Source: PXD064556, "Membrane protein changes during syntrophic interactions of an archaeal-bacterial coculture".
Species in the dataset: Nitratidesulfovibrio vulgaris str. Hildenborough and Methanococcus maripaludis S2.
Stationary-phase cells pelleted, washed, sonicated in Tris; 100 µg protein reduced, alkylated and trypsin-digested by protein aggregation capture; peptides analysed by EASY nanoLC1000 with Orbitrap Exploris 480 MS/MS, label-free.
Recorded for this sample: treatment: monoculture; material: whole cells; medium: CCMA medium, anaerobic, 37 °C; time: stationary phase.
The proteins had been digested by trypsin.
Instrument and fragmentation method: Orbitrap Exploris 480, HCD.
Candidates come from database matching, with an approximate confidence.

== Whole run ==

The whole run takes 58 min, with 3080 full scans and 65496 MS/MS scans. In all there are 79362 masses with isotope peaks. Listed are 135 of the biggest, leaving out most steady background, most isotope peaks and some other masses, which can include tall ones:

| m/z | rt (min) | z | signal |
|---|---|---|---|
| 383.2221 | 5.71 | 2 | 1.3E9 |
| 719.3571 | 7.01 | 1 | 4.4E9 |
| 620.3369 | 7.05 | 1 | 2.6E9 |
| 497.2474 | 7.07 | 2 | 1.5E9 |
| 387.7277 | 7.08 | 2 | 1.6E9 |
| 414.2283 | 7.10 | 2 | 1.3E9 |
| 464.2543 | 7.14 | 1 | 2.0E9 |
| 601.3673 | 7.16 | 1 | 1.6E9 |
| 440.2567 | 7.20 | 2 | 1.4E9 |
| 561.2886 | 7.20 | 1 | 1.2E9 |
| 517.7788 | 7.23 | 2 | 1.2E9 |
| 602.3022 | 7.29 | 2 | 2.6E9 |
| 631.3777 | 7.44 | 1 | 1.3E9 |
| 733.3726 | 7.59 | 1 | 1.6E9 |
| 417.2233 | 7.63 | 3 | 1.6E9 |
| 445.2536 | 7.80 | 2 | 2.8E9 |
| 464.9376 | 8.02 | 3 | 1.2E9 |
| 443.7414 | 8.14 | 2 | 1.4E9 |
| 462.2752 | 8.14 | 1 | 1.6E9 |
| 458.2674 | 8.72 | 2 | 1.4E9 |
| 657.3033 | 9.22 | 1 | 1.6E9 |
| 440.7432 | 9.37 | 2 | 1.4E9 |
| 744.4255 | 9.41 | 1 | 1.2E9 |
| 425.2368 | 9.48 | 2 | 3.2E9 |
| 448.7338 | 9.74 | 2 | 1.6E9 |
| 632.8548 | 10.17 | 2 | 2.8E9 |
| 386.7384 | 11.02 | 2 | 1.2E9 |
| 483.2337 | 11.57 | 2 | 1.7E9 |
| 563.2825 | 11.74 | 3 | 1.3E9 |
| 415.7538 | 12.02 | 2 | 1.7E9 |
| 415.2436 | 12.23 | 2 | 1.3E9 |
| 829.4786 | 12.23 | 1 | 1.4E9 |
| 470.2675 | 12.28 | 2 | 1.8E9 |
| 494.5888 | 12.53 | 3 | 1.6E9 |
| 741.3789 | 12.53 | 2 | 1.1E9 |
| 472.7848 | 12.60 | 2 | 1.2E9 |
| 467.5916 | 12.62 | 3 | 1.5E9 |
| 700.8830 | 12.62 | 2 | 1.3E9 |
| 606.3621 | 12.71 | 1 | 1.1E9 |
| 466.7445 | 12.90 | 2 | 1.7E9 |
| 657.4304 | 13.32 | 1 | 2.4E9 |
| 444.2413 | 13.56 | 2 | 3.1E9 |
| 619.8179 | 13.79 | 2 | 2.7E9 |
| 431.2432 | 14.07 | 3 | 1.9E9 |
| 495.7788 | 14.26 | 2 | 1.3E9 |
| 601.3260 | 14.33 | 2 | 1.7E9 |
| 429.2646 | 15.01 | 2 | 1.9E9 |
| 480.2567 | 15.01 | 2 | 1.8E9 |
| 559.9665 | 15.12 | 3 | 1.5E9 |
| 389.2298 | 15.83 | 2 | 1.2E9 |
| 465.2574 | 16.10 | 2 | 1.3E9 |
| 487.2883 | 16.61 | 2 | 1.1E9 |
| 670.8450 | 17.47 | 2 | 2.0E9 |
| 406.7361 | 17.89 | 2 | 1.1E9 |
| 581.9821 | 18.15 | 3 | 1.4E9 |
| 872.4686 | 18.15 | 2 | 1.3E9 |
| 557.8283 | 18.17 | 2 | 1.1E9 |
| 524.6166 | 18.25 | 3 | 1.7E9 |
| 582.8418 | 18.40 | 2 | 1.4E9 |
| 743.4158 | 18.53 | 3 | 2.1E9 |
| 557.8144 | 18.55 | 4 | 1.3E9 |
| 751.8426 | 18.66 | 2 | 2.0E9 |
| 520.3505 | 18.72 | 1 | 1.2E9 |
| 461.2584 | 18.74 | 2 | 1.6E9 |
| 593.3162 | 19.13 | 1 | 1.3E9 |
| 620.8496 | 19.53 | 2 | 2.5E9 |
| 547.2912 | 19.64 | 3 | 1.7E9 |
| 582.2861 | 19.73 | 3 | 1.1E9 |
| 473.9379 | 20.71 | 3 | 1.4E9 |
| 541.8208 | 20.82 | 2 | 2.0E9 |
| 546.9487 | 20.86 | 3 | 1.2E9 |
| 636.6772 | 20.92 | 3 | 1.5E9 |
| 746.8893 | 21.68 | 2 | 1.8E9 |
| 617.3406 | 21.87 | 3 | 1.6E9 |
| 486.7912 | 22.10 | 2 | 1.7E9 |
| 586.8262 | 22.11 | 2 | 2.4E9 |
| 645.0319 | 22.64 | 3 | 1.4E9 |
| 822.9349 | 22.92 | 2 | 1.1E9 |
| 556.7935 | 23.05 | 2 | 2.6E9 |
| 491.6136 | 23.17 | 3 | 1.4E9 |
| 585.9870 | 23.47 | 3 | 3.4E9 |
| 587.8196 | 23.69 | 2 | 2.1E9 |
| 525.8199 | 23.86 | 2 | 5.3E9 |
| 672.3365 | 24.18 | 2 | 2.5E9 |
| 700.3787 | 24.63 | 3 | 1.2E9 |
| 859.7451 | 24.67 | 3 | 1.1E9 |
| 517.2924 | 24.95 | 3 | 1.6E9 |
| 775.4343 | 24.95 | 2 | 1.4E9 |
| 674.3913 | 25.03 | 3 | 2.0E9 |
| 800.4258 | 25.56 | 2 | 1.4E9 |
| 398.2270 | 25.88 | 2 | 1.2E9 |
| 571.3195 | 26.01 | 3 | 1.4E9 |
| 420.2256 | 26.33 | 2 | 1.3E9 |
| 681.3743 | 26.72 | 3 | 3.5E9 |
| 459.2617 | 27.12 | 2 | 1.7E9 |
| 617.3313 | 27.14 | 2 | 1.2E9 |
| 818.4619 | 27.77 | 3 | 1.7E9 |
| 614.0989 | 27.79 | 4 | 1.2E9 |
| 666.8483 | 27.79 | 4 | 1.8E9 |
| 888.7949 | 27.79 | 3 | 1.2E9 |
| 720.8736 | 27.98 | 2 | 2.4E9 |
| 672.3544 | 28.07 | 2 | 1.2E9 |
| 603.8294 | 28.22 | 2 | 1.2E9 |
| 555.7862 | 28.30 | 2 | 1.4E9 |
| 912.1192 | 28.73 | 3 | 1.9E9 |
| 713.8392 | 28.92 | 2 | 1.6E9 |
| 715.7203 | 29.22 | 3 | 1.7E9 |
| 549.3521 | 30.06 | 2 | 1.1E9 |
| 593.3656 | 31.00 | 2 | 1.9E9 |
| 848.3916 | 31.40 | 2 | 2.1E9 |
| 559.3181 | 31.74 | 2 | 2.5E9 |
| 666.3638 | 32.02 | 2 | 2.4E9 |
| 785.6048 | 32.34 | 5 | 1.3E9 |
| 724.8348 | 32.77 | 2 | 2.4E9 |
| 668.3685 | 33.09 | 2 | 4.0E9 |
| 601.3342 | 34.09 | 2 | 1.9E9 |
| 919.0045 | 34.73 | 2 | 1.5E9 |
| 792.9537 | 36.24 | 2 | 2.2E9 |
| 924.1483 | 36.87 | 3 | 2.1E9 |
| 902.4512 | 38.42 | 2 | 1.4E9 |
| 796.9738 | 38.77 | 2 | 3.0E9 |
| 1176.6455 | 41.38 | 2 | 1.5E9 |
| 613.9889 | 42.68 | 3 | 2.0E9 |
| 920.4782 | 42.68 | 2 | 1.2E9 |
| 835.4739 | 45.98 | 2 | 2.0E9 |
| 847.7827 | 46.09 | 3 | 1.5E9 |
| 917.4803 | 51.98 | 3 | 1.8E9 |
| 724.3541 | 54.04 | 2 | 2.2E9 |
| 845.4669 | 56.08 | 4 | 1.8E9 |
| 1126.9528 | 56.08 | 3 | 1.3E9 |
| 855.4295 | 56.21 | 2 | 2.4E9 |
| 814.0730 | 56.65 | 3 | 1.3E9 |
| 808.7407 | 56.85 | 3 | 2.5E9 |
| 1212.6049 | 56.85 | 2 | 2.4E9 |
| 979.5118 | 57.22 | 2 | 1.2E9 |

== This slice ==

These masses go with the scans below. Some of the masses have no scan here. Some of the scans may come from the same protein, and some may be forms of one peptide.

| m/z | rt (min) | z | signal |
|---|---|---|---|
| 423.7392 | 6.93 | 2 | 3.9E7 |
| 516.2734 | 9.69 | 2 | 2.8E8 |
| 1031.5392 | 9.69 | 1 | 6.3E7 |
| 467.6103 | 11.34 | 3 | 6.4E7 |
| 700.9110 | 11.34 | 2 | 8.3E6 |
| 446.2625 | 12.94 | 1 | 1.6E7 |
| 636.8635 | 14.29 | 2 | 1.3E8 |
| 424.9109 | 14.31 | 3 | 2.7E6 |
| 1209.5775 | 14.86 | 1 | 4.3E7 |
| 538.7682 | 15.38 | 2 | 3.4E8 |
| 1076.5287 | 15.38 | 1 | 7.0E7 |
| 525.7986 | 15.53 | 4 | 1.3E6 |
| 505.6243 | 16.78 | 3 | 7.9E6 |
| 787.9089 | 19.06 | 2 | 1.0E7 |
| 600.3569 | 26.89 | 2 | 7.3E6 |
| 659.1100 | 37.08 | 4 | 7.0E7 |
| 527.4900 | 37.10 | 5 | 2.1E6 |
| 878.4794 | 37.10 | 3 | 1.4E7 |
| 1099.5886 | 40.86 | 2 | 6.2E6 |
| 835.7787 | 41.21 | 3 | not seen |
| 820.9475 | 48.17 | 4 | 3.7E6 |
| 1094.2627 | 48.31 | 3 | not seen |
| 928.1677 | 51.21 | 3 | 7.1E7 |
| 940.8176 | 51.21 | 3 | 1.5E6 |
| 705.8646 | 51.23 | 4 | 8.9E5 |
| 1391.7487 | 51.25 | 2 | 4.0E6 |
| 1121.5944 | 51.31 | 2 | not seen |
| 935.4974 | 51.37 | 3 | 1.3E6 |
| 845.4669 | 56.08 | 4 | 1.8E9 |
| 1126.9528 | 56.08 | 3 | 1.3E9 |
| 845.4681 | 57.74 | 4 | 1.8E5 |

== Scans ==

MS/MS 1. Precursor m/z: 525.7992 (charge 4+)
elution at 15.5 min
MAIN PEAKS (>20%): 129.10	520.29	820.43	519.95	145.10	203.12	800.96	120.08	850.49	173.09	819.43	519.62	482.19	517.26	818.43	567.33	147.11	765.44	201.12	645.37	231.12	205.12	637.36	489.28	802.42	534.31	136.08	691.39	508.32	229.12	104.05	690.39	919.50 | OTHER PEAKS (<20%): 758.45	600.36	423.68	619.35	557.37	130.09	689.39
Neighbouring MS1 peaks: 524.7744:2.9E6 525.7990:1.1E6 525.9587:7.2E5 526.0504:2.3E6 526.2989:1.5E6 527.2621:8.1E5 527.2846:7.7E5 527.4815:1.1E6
Peptide: TAEVVANAEKIKKGANEVTK 90%
Assignments: 147.11 = y1, 765.44 = y14²⁺, 800.96 = y15²⁺, 534.31 = y15³⁺, 850.49 = y16²⁺, 567.33 = y16³⁺, 600.36 = y17³⁺, 173.09 = b2, 129.10 = y1-H2O, 130.09 = y1-NH3, 619.35 = b12-NH3²⁺, 145.10 = a2

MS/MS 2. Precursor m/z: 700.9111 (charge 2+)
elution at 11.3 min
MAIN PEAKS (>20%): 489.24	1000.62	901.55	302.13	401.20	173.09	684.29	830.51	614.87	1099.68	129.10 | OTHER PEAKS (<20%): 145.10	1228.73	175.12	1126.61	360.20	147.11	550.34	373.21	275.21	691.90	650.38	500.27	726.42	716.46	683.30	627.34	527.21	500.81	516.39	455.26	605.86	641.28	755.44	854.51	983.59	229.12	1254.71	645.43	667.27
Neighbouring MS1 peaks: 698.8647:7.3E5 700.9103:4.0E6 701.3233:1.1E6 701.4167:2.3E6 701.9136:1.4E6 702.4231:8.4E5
Against scan 1, the neutral mass is about 699.36 Da lighter. Shared peaks include scan 1's b2 and y1. Moved by the same mass, divided by the ion's charge: that scan's y16²⁺ to 500.81 (y9²⁺ here).
Peptide: TAEVVANAEKIKK 99%
Assignments: 147.11 = y1, 275.21 = y2, 516.39 = y4, 645.43 = y5, 716.46 = y6, 830.51 = y7, 901.55 = y8, 1000.62 = y9, 500.81 = y9²⁺, 1099.68 = y10, 550.34 = y10²⁺, 1228.73 = y11, 614.87 = y11²⁺, 650.38 = y12²⁺, 173.09 = b2, 302.13 = b3, 401.20 = b4, 500.27 = b5, 1126.61 = b11, 1254.71 = b12, 129.10 = y1-H2O, 983.59 = y9-NH3, 605.86 = y11-H2O²⁺, 145.10 = a2, 373.21 = a4, 691.90 = prec-H2O²⁺, 229.12 = EV internal

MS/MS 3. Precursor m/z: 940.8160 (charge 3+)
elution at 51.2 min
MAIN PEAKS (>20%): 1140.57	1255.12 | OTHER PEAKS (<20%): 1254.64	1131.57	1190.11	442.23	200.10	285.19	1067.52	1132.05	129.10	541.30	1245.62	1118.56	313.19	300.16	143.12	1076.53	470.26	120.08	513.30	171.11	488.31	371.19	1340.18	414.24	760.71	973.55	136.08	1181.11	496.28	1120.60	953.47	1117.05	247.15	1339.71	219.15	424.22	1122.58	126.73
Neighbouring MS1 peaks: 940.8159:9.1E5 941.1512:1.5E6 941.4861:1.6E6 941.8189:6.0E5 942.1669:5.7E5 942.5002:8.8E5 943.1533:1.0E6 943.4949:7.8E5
Peptide: AAGLEVPTSAIAVVAEGSADELKDLVEK, carrying a calcium ion in place of two protons (+37.947 Da) at an undetermined site 40%
Assignments: 488.31 = y4, 973.55 = y8, 1140.57 = y22²⁺, 1190.11 = y23²⁺, 1254.64 = y24²⁺, 200.10 = b3, 313.19 = b4, 442.23 = b5, 541.30 = b6, 129.10 = y1-H2O, 1131.57 = y22-H2O²⁺, 1132.05 = y22-NH3²⁺, 1181.11 = y23-H2O²⁺, 1245.62 = y24-H2O²⁺, 424.22 = b5-H2O, 285.19 = a4, 414.24 = a5, 513.30 = a6, 143.12 = GL-CO internal, 171.11 = GL internal, 300.16 = GLE internal, 371.19 = AGLE internal, 470.26 = PTSAI internal

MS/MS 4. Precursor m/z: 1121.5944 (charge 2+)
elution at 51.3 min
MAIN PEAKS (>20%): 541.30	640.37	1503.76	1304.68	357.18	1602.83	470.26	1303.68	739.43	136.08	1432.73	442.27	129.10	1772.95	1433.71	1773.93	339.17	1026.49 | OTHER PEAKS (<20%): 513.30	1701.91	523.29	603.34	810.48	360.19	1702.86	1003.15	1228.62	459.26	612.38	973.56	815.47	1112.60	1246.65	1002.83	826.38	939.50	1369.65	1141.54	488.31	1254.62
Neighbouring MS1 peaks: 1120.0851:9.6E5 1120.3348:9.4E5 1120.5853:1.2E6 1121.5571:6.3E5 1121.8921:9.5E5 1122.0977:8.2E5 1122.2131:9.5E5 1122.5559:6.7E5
Peptide: PTSAIAVVAEGSADELKDLVEK 99%
Assignments: 488.31 = y4, 603.34 = y5, 973.56 = y8, 1246.65 = y11, 1303.68 = y12, 1432.73 = y13, 1503.76 = y14, 1602.83 = y15, 1701.91 = y16, 1772.95 = y17, 357.18 = b4, 470.26 = b5, 541.30 = b6, 640.37 = b7, 739.43 = b8, 810.48 = b9, 939.50 = b10, 129.10 = y1-H2O, 1228.62 = y11-H2O, 339.17 = b4-H2O, 523.29 = b6-H2O, 442.27 = a5, 513.30 = a6, 612.38 = a7, 1112.60 = prec-H2O²⁺, 1304.68 = y12 13C

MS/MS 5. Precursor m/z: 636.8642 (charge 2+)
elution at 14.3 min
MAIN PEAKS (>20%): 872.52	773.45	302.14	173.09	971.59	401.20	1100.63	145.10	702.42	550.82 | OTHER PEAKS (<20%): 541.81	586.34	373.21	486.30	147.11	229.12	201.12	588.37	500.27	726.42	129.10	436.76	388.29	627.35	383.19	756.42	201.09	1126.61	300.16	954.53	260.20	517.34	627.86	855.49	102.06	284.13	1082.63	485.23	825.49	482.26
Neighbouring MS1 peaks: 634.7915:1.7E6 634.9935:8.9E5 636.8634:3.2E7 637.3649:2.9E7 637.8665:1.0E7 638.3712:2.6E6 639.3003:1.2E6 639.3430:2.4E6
Relative to scan 2, this peptide measures about 128.09 Da lighter. Recurring here: scan 2's b2, b3, b4, b5, b11 and y1. Shifted by that mass: scan 2's y4 to 388.29 (y3 here), y5 to 517.34 (y4 here), y6 to 588.37 (y5 here), y7 to 702.42 (y6 here), y8 to 773.45 (y7 here).
Peptide: TAEVVANAEKIK 99%
Assignments: 147.11 = y1, 260.20 = y2, 388.29 = y3, 517.34 = y4, 588.37 = y5, 702.42 = y6, 773.45 = y7, 872.52 = y8, 436.76 = y8²⁺, 971.59 = y9, 486.30 = y9²⁺, 1100.63 = y10, 550.82 = y10²⁺, 586.34 = y11²⁺, 173.09 = b2, 302.14 = b3, 401.20 = b4, 500.27 = b5, 1126.61 = b11, 129.10 = y1-H2O, 756.42 = y7-NH3, 855.49 = y8-NH3, 1082.63 = y10-H2O, 541.81 = y10-H2O²⁺, 284.13 = b3-H2O, 383.19 = b4-H2O, 482.26 = b5-H2O, 145.10 = a2, 373.21 = a4, 627.86 = prec-H2O²⁺, 201.09 = AE internal, 201.12 = EV-CO internal, 229.12 = EV internal, 300.16 = AEV internal, 102.06 = immonium E

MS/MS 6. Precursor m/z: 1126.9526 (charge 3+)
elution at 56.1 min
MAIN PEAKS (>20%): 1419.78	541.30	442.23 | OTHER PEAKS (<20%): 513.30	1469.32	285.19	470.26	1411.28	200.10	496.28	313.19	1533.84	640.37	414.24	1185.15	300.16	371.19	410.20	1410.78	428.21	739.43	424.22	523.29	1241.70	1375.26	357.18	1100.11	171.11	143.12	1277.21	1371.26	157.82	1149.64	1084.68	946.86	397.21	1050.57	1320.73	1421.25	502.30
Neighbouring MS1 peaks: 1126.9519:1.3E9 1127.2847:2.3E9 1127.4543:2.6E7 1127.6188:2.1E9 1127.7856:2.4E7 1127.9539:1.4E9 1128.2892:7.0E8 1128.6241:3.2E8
Peptide: AAGLEVPTSAIAVVAEGSADELKDLVEKLNGLKA 90%
Assignments: 502.30 = y5, 1084.68 = y10, 1050.57 = y20²⁺, 1100.11 = y21²⁺, 1149.64 = y22²⁺, 1185.15 = y23²⁺, 1241.70 = y24²⁺, 1277.21 = y25²⁺, 1320.73 = y26²⁺, 1371.26 = y27²⁺, 1419.78 = y28²⁺, 1469.32 = y29²⁺, 1533.84 = y30²⁺, 200.10 = b3, 313.19 = b4, 442.23 = b5, 541.30 = b6, 1410.78 = y28-H2O²⁺, 1411.28 = y28-NH3²⁺, 424.22 = b5-H2O, 523.29 = b6-H2O, 285.19 = a4, 414.24 = a5, 513.30 = a6, 143.12 = GL-CO internal, 171.11 = GL internal, 300.16 = GLE internal, 357.18 = PTSA internal, 371.19 = AGLE internal, 470.26 = PTSAI internal

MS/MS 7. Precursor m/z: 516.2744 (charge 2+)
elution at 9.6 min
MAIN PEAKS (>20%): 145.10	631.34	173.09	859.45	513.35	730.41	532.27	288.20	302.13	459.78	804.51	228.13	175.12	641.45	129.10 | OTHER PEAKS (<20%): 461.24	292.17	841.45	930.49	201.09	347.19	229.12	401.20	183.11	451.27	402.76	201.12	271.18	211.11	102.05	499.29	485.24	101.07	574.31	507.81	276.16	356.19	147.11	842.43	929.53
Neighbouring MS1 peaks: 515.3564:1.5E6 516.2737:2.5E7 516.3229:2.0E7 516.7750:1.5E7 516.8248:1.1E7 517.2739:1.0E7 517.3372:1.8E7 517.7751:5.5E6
Relative to scan 5, this peptide measures about 241.18 Da lighter. Recurring here: scan 5's b2, b3, b4 and y1. Shifted by that mass: that scan's y4 to 276.16 (y2 here), y5 to 347.19 (y3 here), y6 to 461.24 (y4 here), y7 to 532.27 (y5 here), y8 to 631.34 (y6 here).
Peptide: TAEVVANAEK 99%
Assignments: 147.11 = y1, 276.16 = y2, 347.19 = y3, 461.24 = y4, 532.27 = y5, 631.34 = y6, 730.41 = y7, 859.45 = y8, 930.49 = y9, 173.09 = b2, 302.13 = b3, 401.20 = b4, 129.10 = y1-H2O, 841.45 = y8-H2O, 842.43 = y8-NH3, 145.10 = a2, 201.09 = AE internal, 201.12 = EV-CO internal, 211.11 = EV-H2O internal, 229.12 = EV internal, 356.19 = VANA internal, 102.05 = immonium E

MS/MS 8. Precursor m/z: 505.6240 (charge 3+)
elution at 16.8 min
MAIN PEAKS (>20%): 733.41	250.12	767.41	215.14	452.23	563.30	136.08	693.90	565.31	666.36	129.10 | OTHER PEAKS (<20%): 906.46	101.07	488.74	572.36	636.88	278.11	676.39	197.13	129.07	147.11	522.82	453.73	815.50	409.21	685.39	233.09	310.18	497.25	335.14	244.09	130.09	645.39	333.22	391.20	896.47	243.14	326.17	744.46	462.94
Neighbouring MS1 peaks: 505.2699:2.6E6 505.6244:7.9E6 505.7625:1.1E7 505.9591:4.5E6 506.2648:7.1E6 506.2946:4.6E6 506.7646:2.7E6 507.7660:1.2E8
Peptide: GANEVTKAVEKGIAK 99%
Assignments: 147.11 = y1, 645.39 = y6, 744.46 = y7, 815.50 = y8, 522.82 = y10²⁺, 572.36 = y11²⁺, 636.88 = y12²⁺, 693.90 = y13²⁺, 462.94 = y13³⁺, 129.07 = b2, 129.10 = y1-H2O, 130.09 = y1-NH3, 685.39 = y13-NH3²⁺, 101.07 = a2

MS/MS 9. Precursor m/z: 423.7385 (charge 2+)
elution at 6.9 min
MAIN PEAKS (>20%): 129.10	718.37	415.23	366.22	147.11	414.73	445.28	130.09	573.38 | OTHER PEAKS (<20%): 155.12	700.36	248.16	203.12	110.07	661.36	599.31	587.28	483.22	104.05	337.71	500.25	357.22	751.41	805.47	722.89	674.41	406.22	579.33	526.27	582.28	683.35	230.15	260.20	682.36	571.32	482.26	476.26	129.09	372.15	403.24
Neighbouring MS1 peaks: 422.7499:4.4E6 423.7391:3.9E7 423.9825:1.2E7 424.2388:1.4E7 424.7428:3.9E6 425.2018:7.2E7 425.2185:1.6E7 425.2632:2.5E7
Peptide: KGANEVTK 90%
Assignments: 147.11 = y1, 248.16 = y2, 661.36 = y6, 718.37 = y7, 500.25 = b5, 599.31 = b6, 700.36 = b7, 129.10 = y1-H2O, 130.09 = y1-NH3, 230.15 = y2-H2O, 483.22 = b5-NH3, 571.32 = a6, 414.73 = prec-H2O²⁺, 415.23 = prec-NH3²⁺, 372.15 = GANE internal

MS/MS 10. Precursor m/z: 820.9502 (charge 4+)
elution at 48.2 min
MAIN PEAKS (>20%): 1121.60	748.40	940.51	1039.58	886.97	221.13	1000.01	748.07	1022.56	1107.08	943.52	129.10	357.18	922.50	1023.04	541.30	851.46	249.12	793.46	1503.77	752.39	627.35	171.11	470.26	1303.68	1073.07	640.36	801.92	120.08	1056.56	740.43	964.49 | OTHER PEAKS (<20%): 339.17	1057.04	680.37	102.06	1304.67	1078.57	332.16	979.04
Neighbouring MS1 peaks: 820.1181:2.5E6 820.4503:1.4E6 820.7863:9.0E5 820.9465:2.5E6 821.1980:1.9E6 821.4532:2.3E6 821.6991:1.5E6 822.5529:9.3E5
Peptide: EALGKAAGLEVPTSAIAVVAEGSADELKDLVEK 90%
Assignments: 1303.68 = y12, 1503.77 = y14, 752.39 = y14²⁺, 801.92 = y15²⁺, 851.46 = y16²⁺, 886.97 = y17²⁺, 943.52 = y18²⁺, 979.04 = y19²⁺, 1022.56 = y20²⁺, 1073.07 = y21²⁺, 1121.60 = y22²⁺, 748.07 = y22³⁺, 940.51 = b10, 1039.58 = b11, 129.10 = y1-H2O, 680.37 = b8-H2O, 793.46 = b9-H2O, 922.50 = b10-H2O, 102.06 = a1, 171.11 = LG internal, 357.18 = PTSA internal, 541.30 = PTSAIA internal, 748.40 = y22³⁺ 13C

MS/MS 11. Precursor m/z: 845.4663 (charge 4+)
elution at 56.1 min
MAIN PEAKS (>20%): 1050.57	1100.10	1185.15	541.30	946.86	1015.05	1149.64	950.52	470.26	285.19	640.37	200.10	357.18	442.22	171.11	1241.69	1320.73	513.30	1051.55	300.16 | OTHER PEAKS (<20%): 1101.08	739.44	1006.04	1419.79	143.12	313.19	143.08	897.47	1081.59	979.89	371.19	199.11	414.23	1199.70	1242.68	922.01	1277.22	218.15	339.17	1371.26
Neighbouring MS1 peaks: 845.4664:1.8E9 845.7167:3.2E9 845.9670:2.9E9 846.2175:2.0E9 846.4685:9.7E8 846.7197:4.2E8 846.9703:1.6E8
Same neutral mass as scan 6, at another charge and at about the same time. The peaks in common include scan 6's y21²⁺, y22²⁺, y23²⁺, y24²⁺, y25²⁺, y26²⁺, y27²⁺ and y28²⁺.
Peptide: AAGLEVPTSAIAVVAEGSADELKDLVEKLNGLKA 99%
Assignments: 218.15 = y2, 1199.70 = y11, 922.01 = y17²⁺, 950.52 = y18²⁺, 1015.05 = y19²⁺, 1050.57 = y20²⁺, 1100.10 = y21²⁺, 1149.64 = y22²⁺, 1185.15 = y23²⁺, 1241.69 = y24²⁺, 1277.22 = y25²⁺, 1320.73 = y26²⁺, 1371.26 = y27²⁺, 1419.79 = y28²⁺, 946.86 = y28³⁺, 979.89 = y29³⁺, 143.08 = b2, 200.10 = b3, 313.19 = b4, 541.30 = b6, 897.47 = b10, 1081.59 = b12, 1006.04 = y19-H2O²⁺, 285.19 = a4, 513.30 = a6, 143.12 = GL-CO internal, 171.11 = GL internal, 199.11 = PT internal, 300.16 = GLE internal, 357.18 = PTSA internal, 470.26 = PTSAI internal

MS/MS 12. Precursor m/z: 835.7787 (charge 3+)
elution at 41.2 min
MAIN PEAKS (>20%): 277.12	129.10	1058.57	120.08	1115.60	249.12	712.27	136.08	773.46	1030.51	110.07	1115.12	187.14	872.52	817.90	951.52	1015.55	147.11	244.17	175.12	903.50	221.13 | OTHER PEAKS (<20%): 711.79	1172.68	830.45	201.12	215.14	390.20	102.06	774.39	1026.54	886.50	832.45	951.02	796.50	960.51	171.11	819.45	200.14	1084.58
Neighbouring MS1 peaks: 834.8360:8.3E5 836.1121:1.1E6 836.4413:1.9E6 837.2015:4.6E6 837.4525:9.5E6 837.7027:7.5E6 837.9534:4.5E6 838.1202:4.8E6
Compared with scan 5, this peptide measures about 1232.60 Da heavier. Shared peaks include that scan's y1, y7 and y8.
Peptide: FEISQELEEKTAEVVANAEKIK 90%
Assignments: 147.11 = y1, 773.46 = y7, 872.52 = y8, 886.50 = y16²⁺, 951.02 = y17²⁺, 1058.57 = y19²⁺, 1115.12 = y20²⁺, 277.12 = b2, 390.20 = b3, 129.10 = y1-H2O, 249.12 = a2, 102.06 = immonium E, 120.08 = immonium F, 951.52 = y17²⁺ 13C

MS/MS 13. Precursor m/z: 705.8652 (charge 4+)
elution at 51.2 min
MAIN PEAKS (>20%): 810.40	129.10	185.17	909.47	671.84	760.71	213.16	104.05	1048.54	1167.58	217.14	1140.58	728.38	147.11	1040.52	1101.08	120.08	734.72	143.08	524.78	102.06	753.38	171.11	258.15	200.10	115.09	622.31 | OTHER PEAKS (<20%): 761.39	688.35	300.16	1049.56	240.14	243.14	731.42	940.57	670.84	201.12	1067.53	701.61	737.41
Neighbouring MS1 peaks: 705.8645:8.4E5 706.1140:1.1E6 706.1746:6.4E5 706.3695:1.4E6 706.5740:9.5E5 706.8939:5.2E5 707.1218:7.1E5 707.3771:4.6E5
Peptide: AAGLEVPTSAIAVVAEGSADELKDLVEK + a potassium ion in place of a proton (+37.956 Da) (site open) 40%
Assignments: 147.11 = y1, 731.42 = y6, 1140.58 = y22²⁺, 760.71 = y22³⁺, 143.08 = b2, 200.10 = b3, 129.10 = y1-H2O, 258.15 = y2-H2O, 115.09 = a2, 701.61 = prec-NH3⁴⁺, 102.06 = immonium E

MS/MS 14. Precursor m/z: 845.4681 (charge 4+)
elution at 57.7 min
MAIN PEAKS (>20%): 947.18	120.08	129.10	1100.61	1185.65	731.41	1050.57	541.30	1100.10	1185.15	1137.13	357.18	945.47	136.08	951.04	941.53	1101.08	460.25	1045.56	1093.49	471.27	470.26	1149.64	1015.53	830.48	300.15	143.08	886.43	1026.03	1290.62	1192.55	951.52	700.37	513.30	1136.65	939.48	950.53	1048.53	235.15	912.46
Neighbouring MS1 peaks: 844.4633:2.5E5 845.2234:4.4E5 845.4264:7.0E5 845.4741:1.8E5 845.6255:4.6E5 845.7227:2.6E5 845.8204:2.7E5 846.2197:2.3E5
The same precursor as scan 11, but 2 min later. The peaks in common include that scan's b2, b6, y18²⁺, y20²⁺, y21²⁺, y22²⁺ and y23²⁺.
Peptide: AAGLEVPTSAIAVVAEGSADELKDLVEKLNGLKA 60%
Assignments: 950.53 = y18²⁺, 1050.57 = y20²⁺, 1100.10 = y21²⁺, 1149.64 = y22²⁺, 1185.15 = y23²⁺, 143.08 = b2, 541.30 = b6, 941.53 = y18-H2O²⁺, 513.30 = a6, 951.04 = y18²⁺ 13C, 1100.61 = y21²⁺ 13C, 1185.65 = y23²⁺ 13C

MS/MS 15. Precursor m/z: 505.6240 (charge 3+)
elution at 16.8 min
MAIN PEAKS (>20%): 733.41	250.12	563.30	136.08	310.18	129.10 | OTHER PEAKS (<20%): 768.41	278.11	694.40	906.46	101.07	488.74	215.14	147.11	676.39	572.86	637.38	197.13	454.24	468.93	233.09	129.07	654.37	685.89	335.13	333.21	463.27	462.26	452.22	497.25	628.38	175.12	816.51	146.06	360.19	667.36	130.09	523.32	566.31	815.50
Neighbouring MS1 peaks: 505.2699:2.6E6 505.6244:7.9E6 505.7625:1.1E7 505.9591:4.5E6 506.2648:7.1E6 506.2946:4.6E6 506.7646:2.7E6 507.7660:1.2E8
Same precursor as scan 8 and at about the same time. Recurring here: that scan's b2, y1 and y8.
Peptide: GANEVTKAVEKGIAK 60%
Assignments: 147.11 = y1, 815.50 = y8, 129.07 = b2, 129.10 = y1-H2O, 130.09 = y1-NH3, 101.07 = a2

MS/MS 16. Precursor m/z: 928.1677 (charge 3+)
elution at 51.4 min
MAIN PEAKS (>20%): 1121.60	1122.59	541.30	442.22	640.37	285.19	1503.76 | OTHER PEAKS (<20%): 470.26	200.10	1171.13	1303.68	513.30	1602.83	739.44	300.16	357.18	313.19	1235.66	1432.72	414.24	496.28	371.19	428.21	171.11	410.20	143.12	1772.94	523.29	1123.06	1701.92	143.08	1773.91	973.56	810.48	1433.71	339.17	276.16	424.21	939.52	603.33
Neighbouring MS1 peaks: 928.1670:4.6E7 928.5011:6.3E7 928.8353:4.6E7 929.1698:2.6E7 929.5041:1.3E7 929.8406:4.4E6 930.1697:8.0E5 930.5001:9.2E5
Relative to scan 10, the neutral mass is about 498.29 Da lighter. Shared peaks include that scan's y12, y14 and y22²⁺. Shifted by that mass: scan 10's b11 to 541.30 (b6 here).
Peptide: AAGLEVPTSAIAVVAEGSADELKDLVEK 99%
Assignments: 276.16 = y2, 603.33 = y5, 973.56 = y8, 1303.68 = y12, 1432.72 = y13, 1503.76 = y14, 1602.83 = y15, 1772.94 = y17, 1121.60 = y22²⁺, 1171.13 = y23²⁺, 1235.66 = y24²⁺, 143.08 = b2, 200.10 = b3, 313.19 = b4, 541.30 = b6, 523.29 = b6-H2O, 285.19 = a4, 513.30 = a6, 143.12 = GL-CO internal, 171.11 = GL internal, 300.16 = GLE internal, 357.18 = PTSA internal, 371.19 = AGLE internal, 470.26 = PTSAI internal

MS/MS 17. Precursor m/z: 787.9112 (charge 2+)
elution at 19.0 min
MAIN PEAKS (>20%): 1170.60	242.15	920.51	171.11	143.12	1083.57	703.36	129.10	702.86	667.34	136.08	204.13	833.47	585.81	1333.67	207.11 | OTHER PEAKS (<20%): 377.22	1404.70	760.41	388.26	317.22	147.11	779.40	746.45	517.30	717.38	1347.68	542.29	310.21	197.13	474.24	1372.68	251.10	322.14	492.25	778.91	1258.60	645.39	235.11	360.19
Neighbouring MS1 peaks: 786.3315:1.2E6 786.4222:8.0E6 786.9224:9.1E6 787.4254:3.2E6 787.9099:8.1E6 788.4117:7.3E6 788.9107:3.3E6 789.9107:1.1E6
Peptide: GIAYSYSSTKEALGK 99%
Assignments: 147.11 = y1, 204.13 = y2, 317.22 = y3, 388.26 = y4, 517.30 = y5, 645.39 = y6, 746.45 = y7, 833.47 = y8, 920.51 = y9, 1083.57 = y10, 542.29 = y10²⁺, 1170.60 = y11, 585.81 = y11²⁺, 1333.67 = y12, 667.34 = y12²⁺, 1404.70 = y13, 702.86 = y13²⁺, 171.11 = b2, 242.15 = b3, 492.25 = b5, 1258.60 = b12, 129.10 = y1-H2O, 474.24 = b5-H2O, 143.12 = a2, 778.91 = prec-H2O²⁺, 207.11 = AY-CO internal, 235.11 = AY internal, 251.10 = YS internal, 322.14 = AYS internal, 136.08 = immonium Y, 703.36 = y13²⁺ 13C, 779.40 = prec-H2O²⁺ 13C

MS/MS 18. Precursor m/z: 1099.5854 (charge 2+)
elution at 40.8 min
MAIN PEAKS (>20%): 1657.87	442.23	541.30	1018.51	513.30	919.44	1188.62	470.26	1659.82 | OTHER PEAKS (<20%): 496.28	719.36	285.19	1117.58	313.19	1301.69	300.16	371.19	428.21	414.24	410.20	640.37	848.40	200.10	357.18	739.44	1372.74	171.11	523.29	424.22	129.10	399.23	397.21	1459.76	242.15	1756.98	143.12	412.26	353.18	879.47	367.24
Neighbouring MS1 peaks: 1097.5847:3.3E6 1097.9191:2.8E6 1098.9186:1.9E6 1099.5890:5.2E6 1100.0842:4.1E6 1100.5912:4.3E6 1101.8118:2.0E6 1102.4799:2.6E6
Relative to scan 16, the neutral mass is about 584.33 Da lighter. The peaks in common include that scan's b3, b4 and b6. Moved by the same mass: scan 16's y12 to 719.36 (y7 here), y13 to 848.40 (y8 here), y14 to 919.44 (y9 here), y15 to 1018.51 (y10 here), y17 to 1188.62 (y12 here).
Peptide: AAGLEVPTSAIAVVAEGSADELK 99%
Assignments: 719.36 = y7, 848.40 = y8, 919.44 = y9, 1018.51 = y10, 1117.58 = y11, 1188.62 = y12, 1301.69 = y13, 1372.74 = y14, 1459.76 = y15, 1657.87 = y17, 200.10 = b3, 313.19 = b4, 442.23 = b5, 541.30 = b6, 129.10 = y1-H2O, 424.22 = b5-H2O, 523.29 = b6-H2O, 285.19 = a4, 414.24 = a5, 513.30 = a6, 143.12 = GL-CO internal, 171.11 = GL internal, 242.15 = AGL internal, 300.16 = GLE internal, 357.18 = PTSA internal, 399.23 = GLEV internal, 470.26 = PTSAI internal

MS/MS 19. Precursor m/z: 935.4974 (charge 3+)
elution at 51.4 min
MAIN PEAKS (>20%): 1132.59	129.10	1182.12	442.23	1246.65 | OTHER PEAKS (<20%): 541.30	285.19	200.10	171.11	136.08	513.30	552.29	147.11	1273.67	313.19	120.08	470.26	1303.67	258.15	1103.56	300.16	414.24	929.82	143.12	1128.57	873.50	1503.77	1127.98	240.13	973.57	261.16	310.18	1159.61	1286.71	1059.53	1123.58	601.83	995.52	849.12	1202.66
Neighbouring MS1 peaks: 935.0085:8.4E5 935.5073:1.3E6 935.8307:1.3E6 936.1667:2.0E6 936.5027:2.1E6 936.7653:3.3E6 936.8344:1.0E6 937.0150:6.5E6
Peptide: no peptide assigned

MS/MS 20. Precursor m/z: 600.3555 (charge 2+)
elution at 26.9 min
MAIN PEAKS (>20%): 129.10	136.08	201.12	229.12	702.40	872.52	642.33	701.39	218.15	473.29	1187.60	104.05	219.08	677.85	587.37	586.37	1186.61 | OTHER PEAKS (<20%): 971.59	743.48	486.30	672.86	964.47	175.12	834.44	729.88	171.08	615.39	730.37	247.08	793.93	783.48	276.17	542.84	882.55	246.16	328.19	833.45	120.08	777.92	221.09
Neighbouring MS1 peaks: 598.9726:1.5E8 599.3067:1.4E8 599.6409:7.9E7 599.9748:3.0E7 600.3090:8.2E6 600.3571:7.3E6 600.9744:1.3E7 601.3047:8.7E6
Peptide: DLVEKLNGLKA 99%
Assignments: 218.15 = y2, 615.39 = y6, 743.48 = y7, 872.52 = y8, 971.59 = y9, 486.30 = y9²⁺, 542.84 = y10²⁺, 229.12 = b2, 328.19 = b3, 201.12 = a2

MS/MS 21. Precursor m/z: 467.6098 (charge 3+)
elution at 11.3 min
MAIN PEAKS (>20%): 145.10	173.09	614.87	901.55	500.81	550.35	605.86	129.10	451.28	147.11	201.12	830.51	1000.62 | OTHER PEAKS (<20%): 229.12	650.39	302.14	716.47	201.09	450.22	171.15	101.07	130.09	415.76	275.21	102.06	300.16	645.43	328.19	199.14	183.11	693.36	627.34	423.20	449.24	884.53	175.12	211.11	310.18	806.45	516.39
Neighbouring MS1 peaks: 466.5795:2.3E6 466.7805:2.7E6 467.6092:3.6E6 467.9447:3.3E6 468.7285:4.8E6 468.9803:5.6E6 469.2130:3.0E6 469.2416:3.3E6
Same neutral mass as scan 2, at another charge and at about the same time. Recurring here: scan 2's y6, y7, y8, y9, y9²⁺, y10²⁺, y11²⁺ and y12²⁺.
Peptide: TAEVVANAEKIKK 99%
Assignments: 147.11 = y1, 275.21 = y2, 516.39 = y4, 645.43 = y5, 716.47 = y6, 830.51 = y7, 415.76 = y7²⁺, 901.55 = y8, 451.28 = y8²⁺, 1000.62 = y9, 500.81 = y9²⁺, 550.35 = y10²⁺, 614.87 = y11²⁺, 650.39 = y12²⁺, 173.09 = b2, 302.14 = b3, 129.10 = y1-H2O, 130.09 = y1-NH3, 884.53 = y8-NH3, 605.86 = y11-H2O²⁺, 145.10 = a2, 171.15 = VV-CO internal, 199.14 = VV internal, 201.09 = AE internal, 201.12 = EV-CO internal, 211.11 = EV-H2O internal, 229.12 = EV internal, 300.16 = AEV internal, 310.18 = EVV-H2O internal, 328.19 = EVV internal, 102.06 = immonium E

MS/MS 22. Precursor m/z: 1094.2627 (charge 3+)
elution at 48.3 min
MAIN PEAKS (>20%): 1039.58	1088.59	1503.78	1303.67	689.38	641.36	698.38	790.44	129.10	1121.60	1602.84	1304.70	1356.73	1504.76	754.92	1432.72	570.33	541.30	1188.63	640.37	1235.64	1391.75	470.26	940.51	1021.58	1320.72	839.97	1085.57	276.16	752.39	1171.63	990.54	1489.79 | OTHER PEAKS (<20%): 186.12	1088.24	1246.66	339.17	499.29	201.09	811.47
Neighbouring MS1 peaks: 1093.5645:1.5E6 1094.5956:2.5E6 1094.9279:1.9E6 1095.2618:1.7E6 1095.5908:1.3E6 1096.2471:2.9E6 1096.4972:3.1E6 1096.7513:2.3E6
The same neutral mass as scan 10, at another charge and at about the same time. Shared peaks include scan 10's b10, b11, y12, y14, y14²⁺ and y22²⁺.
Peptide: EALGKAAGLEVPTSAIAVVAEGSADELKDLVEK 99%
Assignments: 276.16 = y2, 1088.59 = y9, 1246.66 = y11, 1303.67 = y12, 1432.72 = y13, 1503.78 = y14, 752.39 = y14²⁺, 1602.84 = y15, 1121.60 = y22²⁺, 1235.64 = y24²⁺, 1320.72 = y26²⁺, 1391.75 = y28²⁺, 201.09 = b2, 499.29 = b5, 570.33 = b6, 641.36 = b7, 698.38 = b8, 811.47 = b9, 940.51 = b10, 1039.58 = b11, 754.92 = b16²⁺, 790.44 = b17²⁺, 839.97 = b18²⁺, 129.10 = y1-H2O, 1021.58 = b11-H2O, 689.38 = b15-H2O²⁺, 1088.24 = prec-H2O³⁺, 186.12 = GK internal, 470.26 = PTSAI internal, 541.30 = PTSAIA internal

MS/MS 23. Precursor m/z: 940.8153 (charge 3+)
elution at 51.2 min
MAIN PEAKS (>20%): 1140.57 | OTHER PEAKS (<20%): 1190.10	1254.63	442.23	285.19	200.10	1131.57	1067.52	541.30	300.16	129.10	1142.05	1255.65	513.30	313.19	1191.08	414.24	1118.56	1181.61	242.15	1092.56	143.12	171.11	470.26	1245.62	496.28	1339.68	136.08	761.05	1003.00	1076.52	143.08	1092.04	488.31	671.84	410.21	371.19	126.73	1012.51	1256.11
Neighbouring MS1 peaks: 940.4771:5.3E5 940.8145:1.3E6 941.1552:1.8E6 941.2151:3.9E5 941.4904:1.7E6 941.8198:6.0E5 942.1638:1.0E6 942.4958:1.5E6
Peptide: AAGLEVPTSAIAVVAEGSADELKDLVEK with a calcium ion in place of two protons (+37.947 Da) (unlocalised) 40%
Assignments: 488.31 = y4, 1092.04 = y21²⁺, 1140.57 = y22²⁺, 1190.10 = y23²⁺, 1254.63 = y24²⁺, 1339.68 = y26²⁺, 143.08 = b2, 200.10 = b3, 313.19 = b4, 442.23 = b5, 541.30 = b6, 129.10 = y1-H2O, 1131.57 = y22-H2O²⁺, 1245.62 = y24-H2O²⁺, 285.19 = a4, 414.24 = a5, 513.30 = a6, 143.12 = GL-CO internal, 171.11 = GL internal, 242.15 = AGL internal, 300.16 = GLE internal, 371.19 = AGLE internal, 470.26 = PTSAI internal

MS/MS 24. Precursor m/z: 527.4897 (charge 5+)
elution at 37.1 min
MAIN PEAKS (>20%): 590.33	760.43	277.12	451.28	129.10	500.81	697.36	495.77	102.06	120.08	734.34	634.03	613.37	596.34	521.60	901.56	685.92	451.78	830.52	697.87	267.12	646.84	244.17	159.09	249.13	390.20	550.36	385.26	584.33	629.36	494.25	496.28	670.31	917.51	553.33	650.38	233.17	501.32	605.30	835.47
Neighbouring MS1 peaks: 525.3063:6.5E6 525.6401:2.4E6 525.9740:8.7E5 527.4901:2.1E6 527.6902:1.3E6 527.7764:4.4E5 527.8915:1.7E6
Against scan 12, the neutral mass is about 128.10 Da heavier. Shared peaks include scan 12's b2 and b3. Moved by the same mass: that scan's y7 to 901.56 (y8 here).
Peptide: FEISQELEEKTAEVVANAEKIKK 99%
Assignments: 830.52 = y7, 901.56 = y8, 451.28 = y8²⁺, 500.81 = y9²⁺, 550.36 = y10²⁺, 650.38 = y12²⁺, 553.33 = y15³⁺, 596.34 = y16³⁺, 634.03 = y17³⁺, 277.12 = b2, 390.20 = b3, 605.30 = b5, 734.34 = b6, 129.10 = y1-H2O, 249.13 = a2, 102.06 = immonium E, 120.08 = immonium F

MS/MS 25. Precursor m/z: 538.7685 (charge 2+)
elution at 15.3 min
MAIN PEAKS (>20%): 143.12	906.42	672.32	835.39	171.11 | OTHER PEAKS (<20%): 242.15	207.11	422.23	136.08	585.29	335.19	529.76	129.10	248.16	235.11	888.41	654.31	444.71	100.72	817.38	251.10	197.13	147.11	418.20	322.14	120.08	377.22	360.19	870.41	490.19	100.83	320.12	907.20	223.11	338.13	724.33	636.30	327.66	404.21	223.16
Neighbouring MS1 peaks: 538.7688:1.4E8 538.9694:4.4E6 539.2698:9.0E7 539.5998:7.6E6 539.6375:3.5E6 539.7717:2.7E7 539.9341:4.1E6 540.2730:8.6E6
Against scan 17, this peptide measures about 498.29 Da lighter. Shared peaks include that scan's b2, b3 and y1. Shifted by that mass: that scan's y7 to 248.16 (y2 here), y8 to 335.19 (y3 here), y9 to 422.23 (y4 here), y10 to 585.29 (y5 here), y11 to 672.32 (y6 here).
Peptide: GIAYSYSSTK 99%
Assignments: 147.11 = y1, 248.16 = y2, 335.19 = y3, 422.23 = y4, 585.29 = y5, 672.32 = y6, 835.39 = y7, 418.20 = y7²⁺, 906.42 = y8, 171.11 = b2, 242.15 = b3, 129.10 = y1-H2O, 404.21 = y4-H2O, 654.31 = y6-H2O, 327.66 = y6-H2O²⁺, 817.38 = y7-H2O, 888.41 = y8-H2O, 444.71 = y8-H2O²⁺, 724.33 = b7-H2O, 143.12 = a2, 529.76 = prec-H2O²⁺, 207.11 = AY-CO internal, 223.11 = YS-CO internal, 235.11 = AY internal, 251.10 = YS internal, 320.12 = SYS-H2O internal, 322.14 = AYS internal, 338.13 = SYS internal, 136.08 = immonium Y

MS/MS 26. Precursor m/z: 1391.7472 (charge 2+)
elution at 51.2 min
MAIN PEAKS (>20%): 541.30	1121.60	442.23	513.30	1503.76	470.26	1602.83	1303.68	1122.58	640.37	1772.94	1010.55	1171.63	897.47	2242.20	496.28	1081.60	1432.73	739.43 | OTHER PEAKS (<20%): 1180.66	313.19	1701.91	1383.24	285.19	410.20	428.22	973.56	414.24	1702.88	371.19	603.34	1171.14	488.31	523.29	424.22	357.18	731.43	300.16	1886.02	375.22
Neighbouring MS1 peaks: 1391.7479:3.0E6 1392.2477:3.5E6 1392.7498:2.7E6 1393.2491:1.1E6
Same neutral mass as scan 16, in a different charge state and at about the same time. Shared peaks include that scan's y8, y12, y13, y14, y15, y17, y22²⁺ and y23²⁺.
Peptide: AAGLEVPTSAIAVVAEGSADELKDLVEK 99%
Assignments: 375.22 = y3, 488.31 = y4, 603.34 = y5, 731.43 = y6, 973.56 = y8, 1303.68 = y12, 1432.73 = y13, 1503.76 = y14, 1602.83 = y15, 1701.91 = y16, 1772.94 = y17, 1886.02 = y18, 2242.20 = y22, 1121.60 = y22²⁺, 1171.14 = y23²⁺, 313.19 = b4, 442.23 = b5, 541.30 = b6, 897.47 = b10, 1010.55 = b11, 1081.60 = b12, 1180.66 = b13, 424.22 = b5-H2O, 523.29 = b6-H2O, 285.19 = a4, 414.24 = a5, 513.30 = a6, 1383.24 = prec-NH3²⁺, 300.16 = GLE internal, 357.18 = PTSA internal, 371.19 = AGLE internal, 470.26 = PTSAI internal, 1171.63 = y23²⁺ 13C

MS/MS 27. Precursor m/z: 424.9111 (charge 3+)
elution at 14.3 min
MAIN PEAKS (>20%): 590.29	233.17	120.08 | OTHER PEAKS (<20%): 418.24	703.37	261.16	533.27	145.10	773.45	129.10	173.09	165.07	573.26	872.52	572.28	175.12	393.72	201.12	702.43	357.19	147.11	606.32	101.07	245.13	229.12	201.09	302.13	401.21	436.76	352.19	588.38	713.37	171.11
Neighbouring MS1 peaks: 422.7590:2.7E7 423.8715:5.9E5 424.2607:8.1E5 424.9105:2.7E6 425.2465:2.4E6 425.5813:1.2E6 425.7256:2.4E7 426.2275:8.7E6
The same neutral mass as scan 5, at another charge and at about the same time. The peaks in common include scan 5's b3, b4, y1, y5, y6, y7, y8 and y8²⁺.
Peptide: TAEVVANAEKIK 90%
Assignments: 147.11 = y1, 588.38 = y5, 702.43 = y6, 773.45 = y7, 872.52 = y8, 436.76 = y8²⁺, 173.09 = b2, 302.13 = b3, 401.21 = b4, 129.10 = y1-H2O, 145.10 = a2

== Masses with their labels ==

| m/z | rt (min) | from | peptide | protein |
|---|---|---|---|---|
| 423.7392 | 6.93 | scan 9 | KGANEVTK | rpl7ae |
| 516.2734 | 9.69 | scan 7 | TAEVVANAEK | rpl7ae |
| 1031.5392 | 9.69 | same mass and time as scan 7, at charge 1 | TAEVVANAEK | rpl7ae |
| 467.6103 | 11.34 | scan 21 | TAEVVANAEKIKK | rpl7ae |
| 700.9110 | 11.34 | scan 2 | TAEVVANAEKIKK | rpl7ae |
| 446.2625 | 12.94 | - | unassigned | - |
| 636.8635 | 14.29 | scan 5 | TAEVVANAEKIK | rpl7ae |
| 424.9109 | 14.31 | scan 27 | TAEVVANAEKIK | rpl7ae |
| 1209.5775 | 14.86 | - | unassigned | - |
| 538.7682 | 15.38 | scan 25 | GIAYSYSSTK | rpl7ae |
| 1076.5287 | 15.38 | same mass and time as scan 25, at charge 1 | GIAYSYSSTK | rpl7ae |
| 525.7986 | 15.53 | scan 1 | TAEVVANAEKIKKGANEVTK | rpl7ae |
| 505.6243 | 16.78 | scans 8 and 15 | GANEVTKAVEKGIAK | rpl7ae |
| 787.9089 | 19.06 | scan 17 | GIAYSYSSTKEALGK | rpl7ae |
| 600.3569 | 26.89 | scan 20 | DLVEKLNGLKA | rpl7ae |
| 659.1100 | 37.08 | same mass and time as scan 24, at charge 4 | FEISQELEEKTAEVVANAEKIKK | rpl7ae |
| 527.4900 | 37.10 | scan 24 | FEISQELEEKTAEVVANAEKIKK | rpl7ae |
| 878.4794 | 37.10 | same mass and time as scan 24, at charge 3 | FEISQELEEKTAEVVANAEKIKK | rpl7ae |
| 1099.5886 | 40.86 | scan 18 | AAGLEVPTSAIAVVAEGSADELK | rpl7ae |
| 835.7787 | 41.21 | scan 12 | FEISQELEEKTAEVVANAEKIK | rpl7ae |
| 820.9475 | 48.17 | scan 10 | EALGKAAGLEVPTSAIAVVAEGSADELKDLVEK | rpl7ae |
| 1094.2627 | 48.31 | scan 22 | EALGKAAGLEVPTSAIAVVAEGSADELKDLVEK | rpl7ae |
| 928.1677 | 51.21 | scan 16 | AAGLEVPTSAIAVVAEGSADELKDLVEK | rpl7ae |
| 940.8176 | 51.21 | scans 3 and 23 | AAGLEVPTSAIAVVAEGSADELKDLVEK, carrying a calcium ion in place of two protons (+37.947 Da) at an undetermined site (only a guess) | rpl7ae, if the peptide is right |
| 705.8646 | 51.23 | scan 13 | AAGLEVPTSAIAVVAEGSADELKDLVEK plus a potassium ion in place of a proton (+37.956 Da), site not determined (only a guess) | rpl7ae, if the peptide is right |
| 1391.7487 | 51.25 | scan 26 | AAGLEVPTSAIAVVAEGSADELKDLVEK | rpl7ae |
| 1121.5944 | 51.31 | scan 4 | PTSAIAVVAEGSADELKDLVEK | rpl7ae |
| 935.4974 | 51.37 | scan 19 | unassigned | - |
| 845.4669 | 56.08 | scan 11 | AAGLEVPTSAIAVVAEGSADELKDLVEKLNGLKA | rpl7ae |
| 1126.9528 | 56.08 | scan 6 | AAGLEVPTSAIAVVAEGSADELKDLVEKLNGLKA | rpl7ae |
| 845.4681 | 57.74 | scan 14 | AAGLEVPTSAIAVVAEGSADELKDLVEKLNGLKA (uncertain) | rpl7ae, if the peptide is right |

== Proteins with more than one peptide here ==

- Scans 1, 2, 4, 5, 6, 7, 8, 9, 10, 11, 12, 16, 17, 18, 20, 21, 22, 24, 25, 26 and 27: 16 peptides of Large ribosomal subunit protein eL8 (rpl7ae, P62426). These scans cover residues 7-44 and 69-117 of its 117 residues. Scans 3, 13, 14, 15 and 23 may belong here too.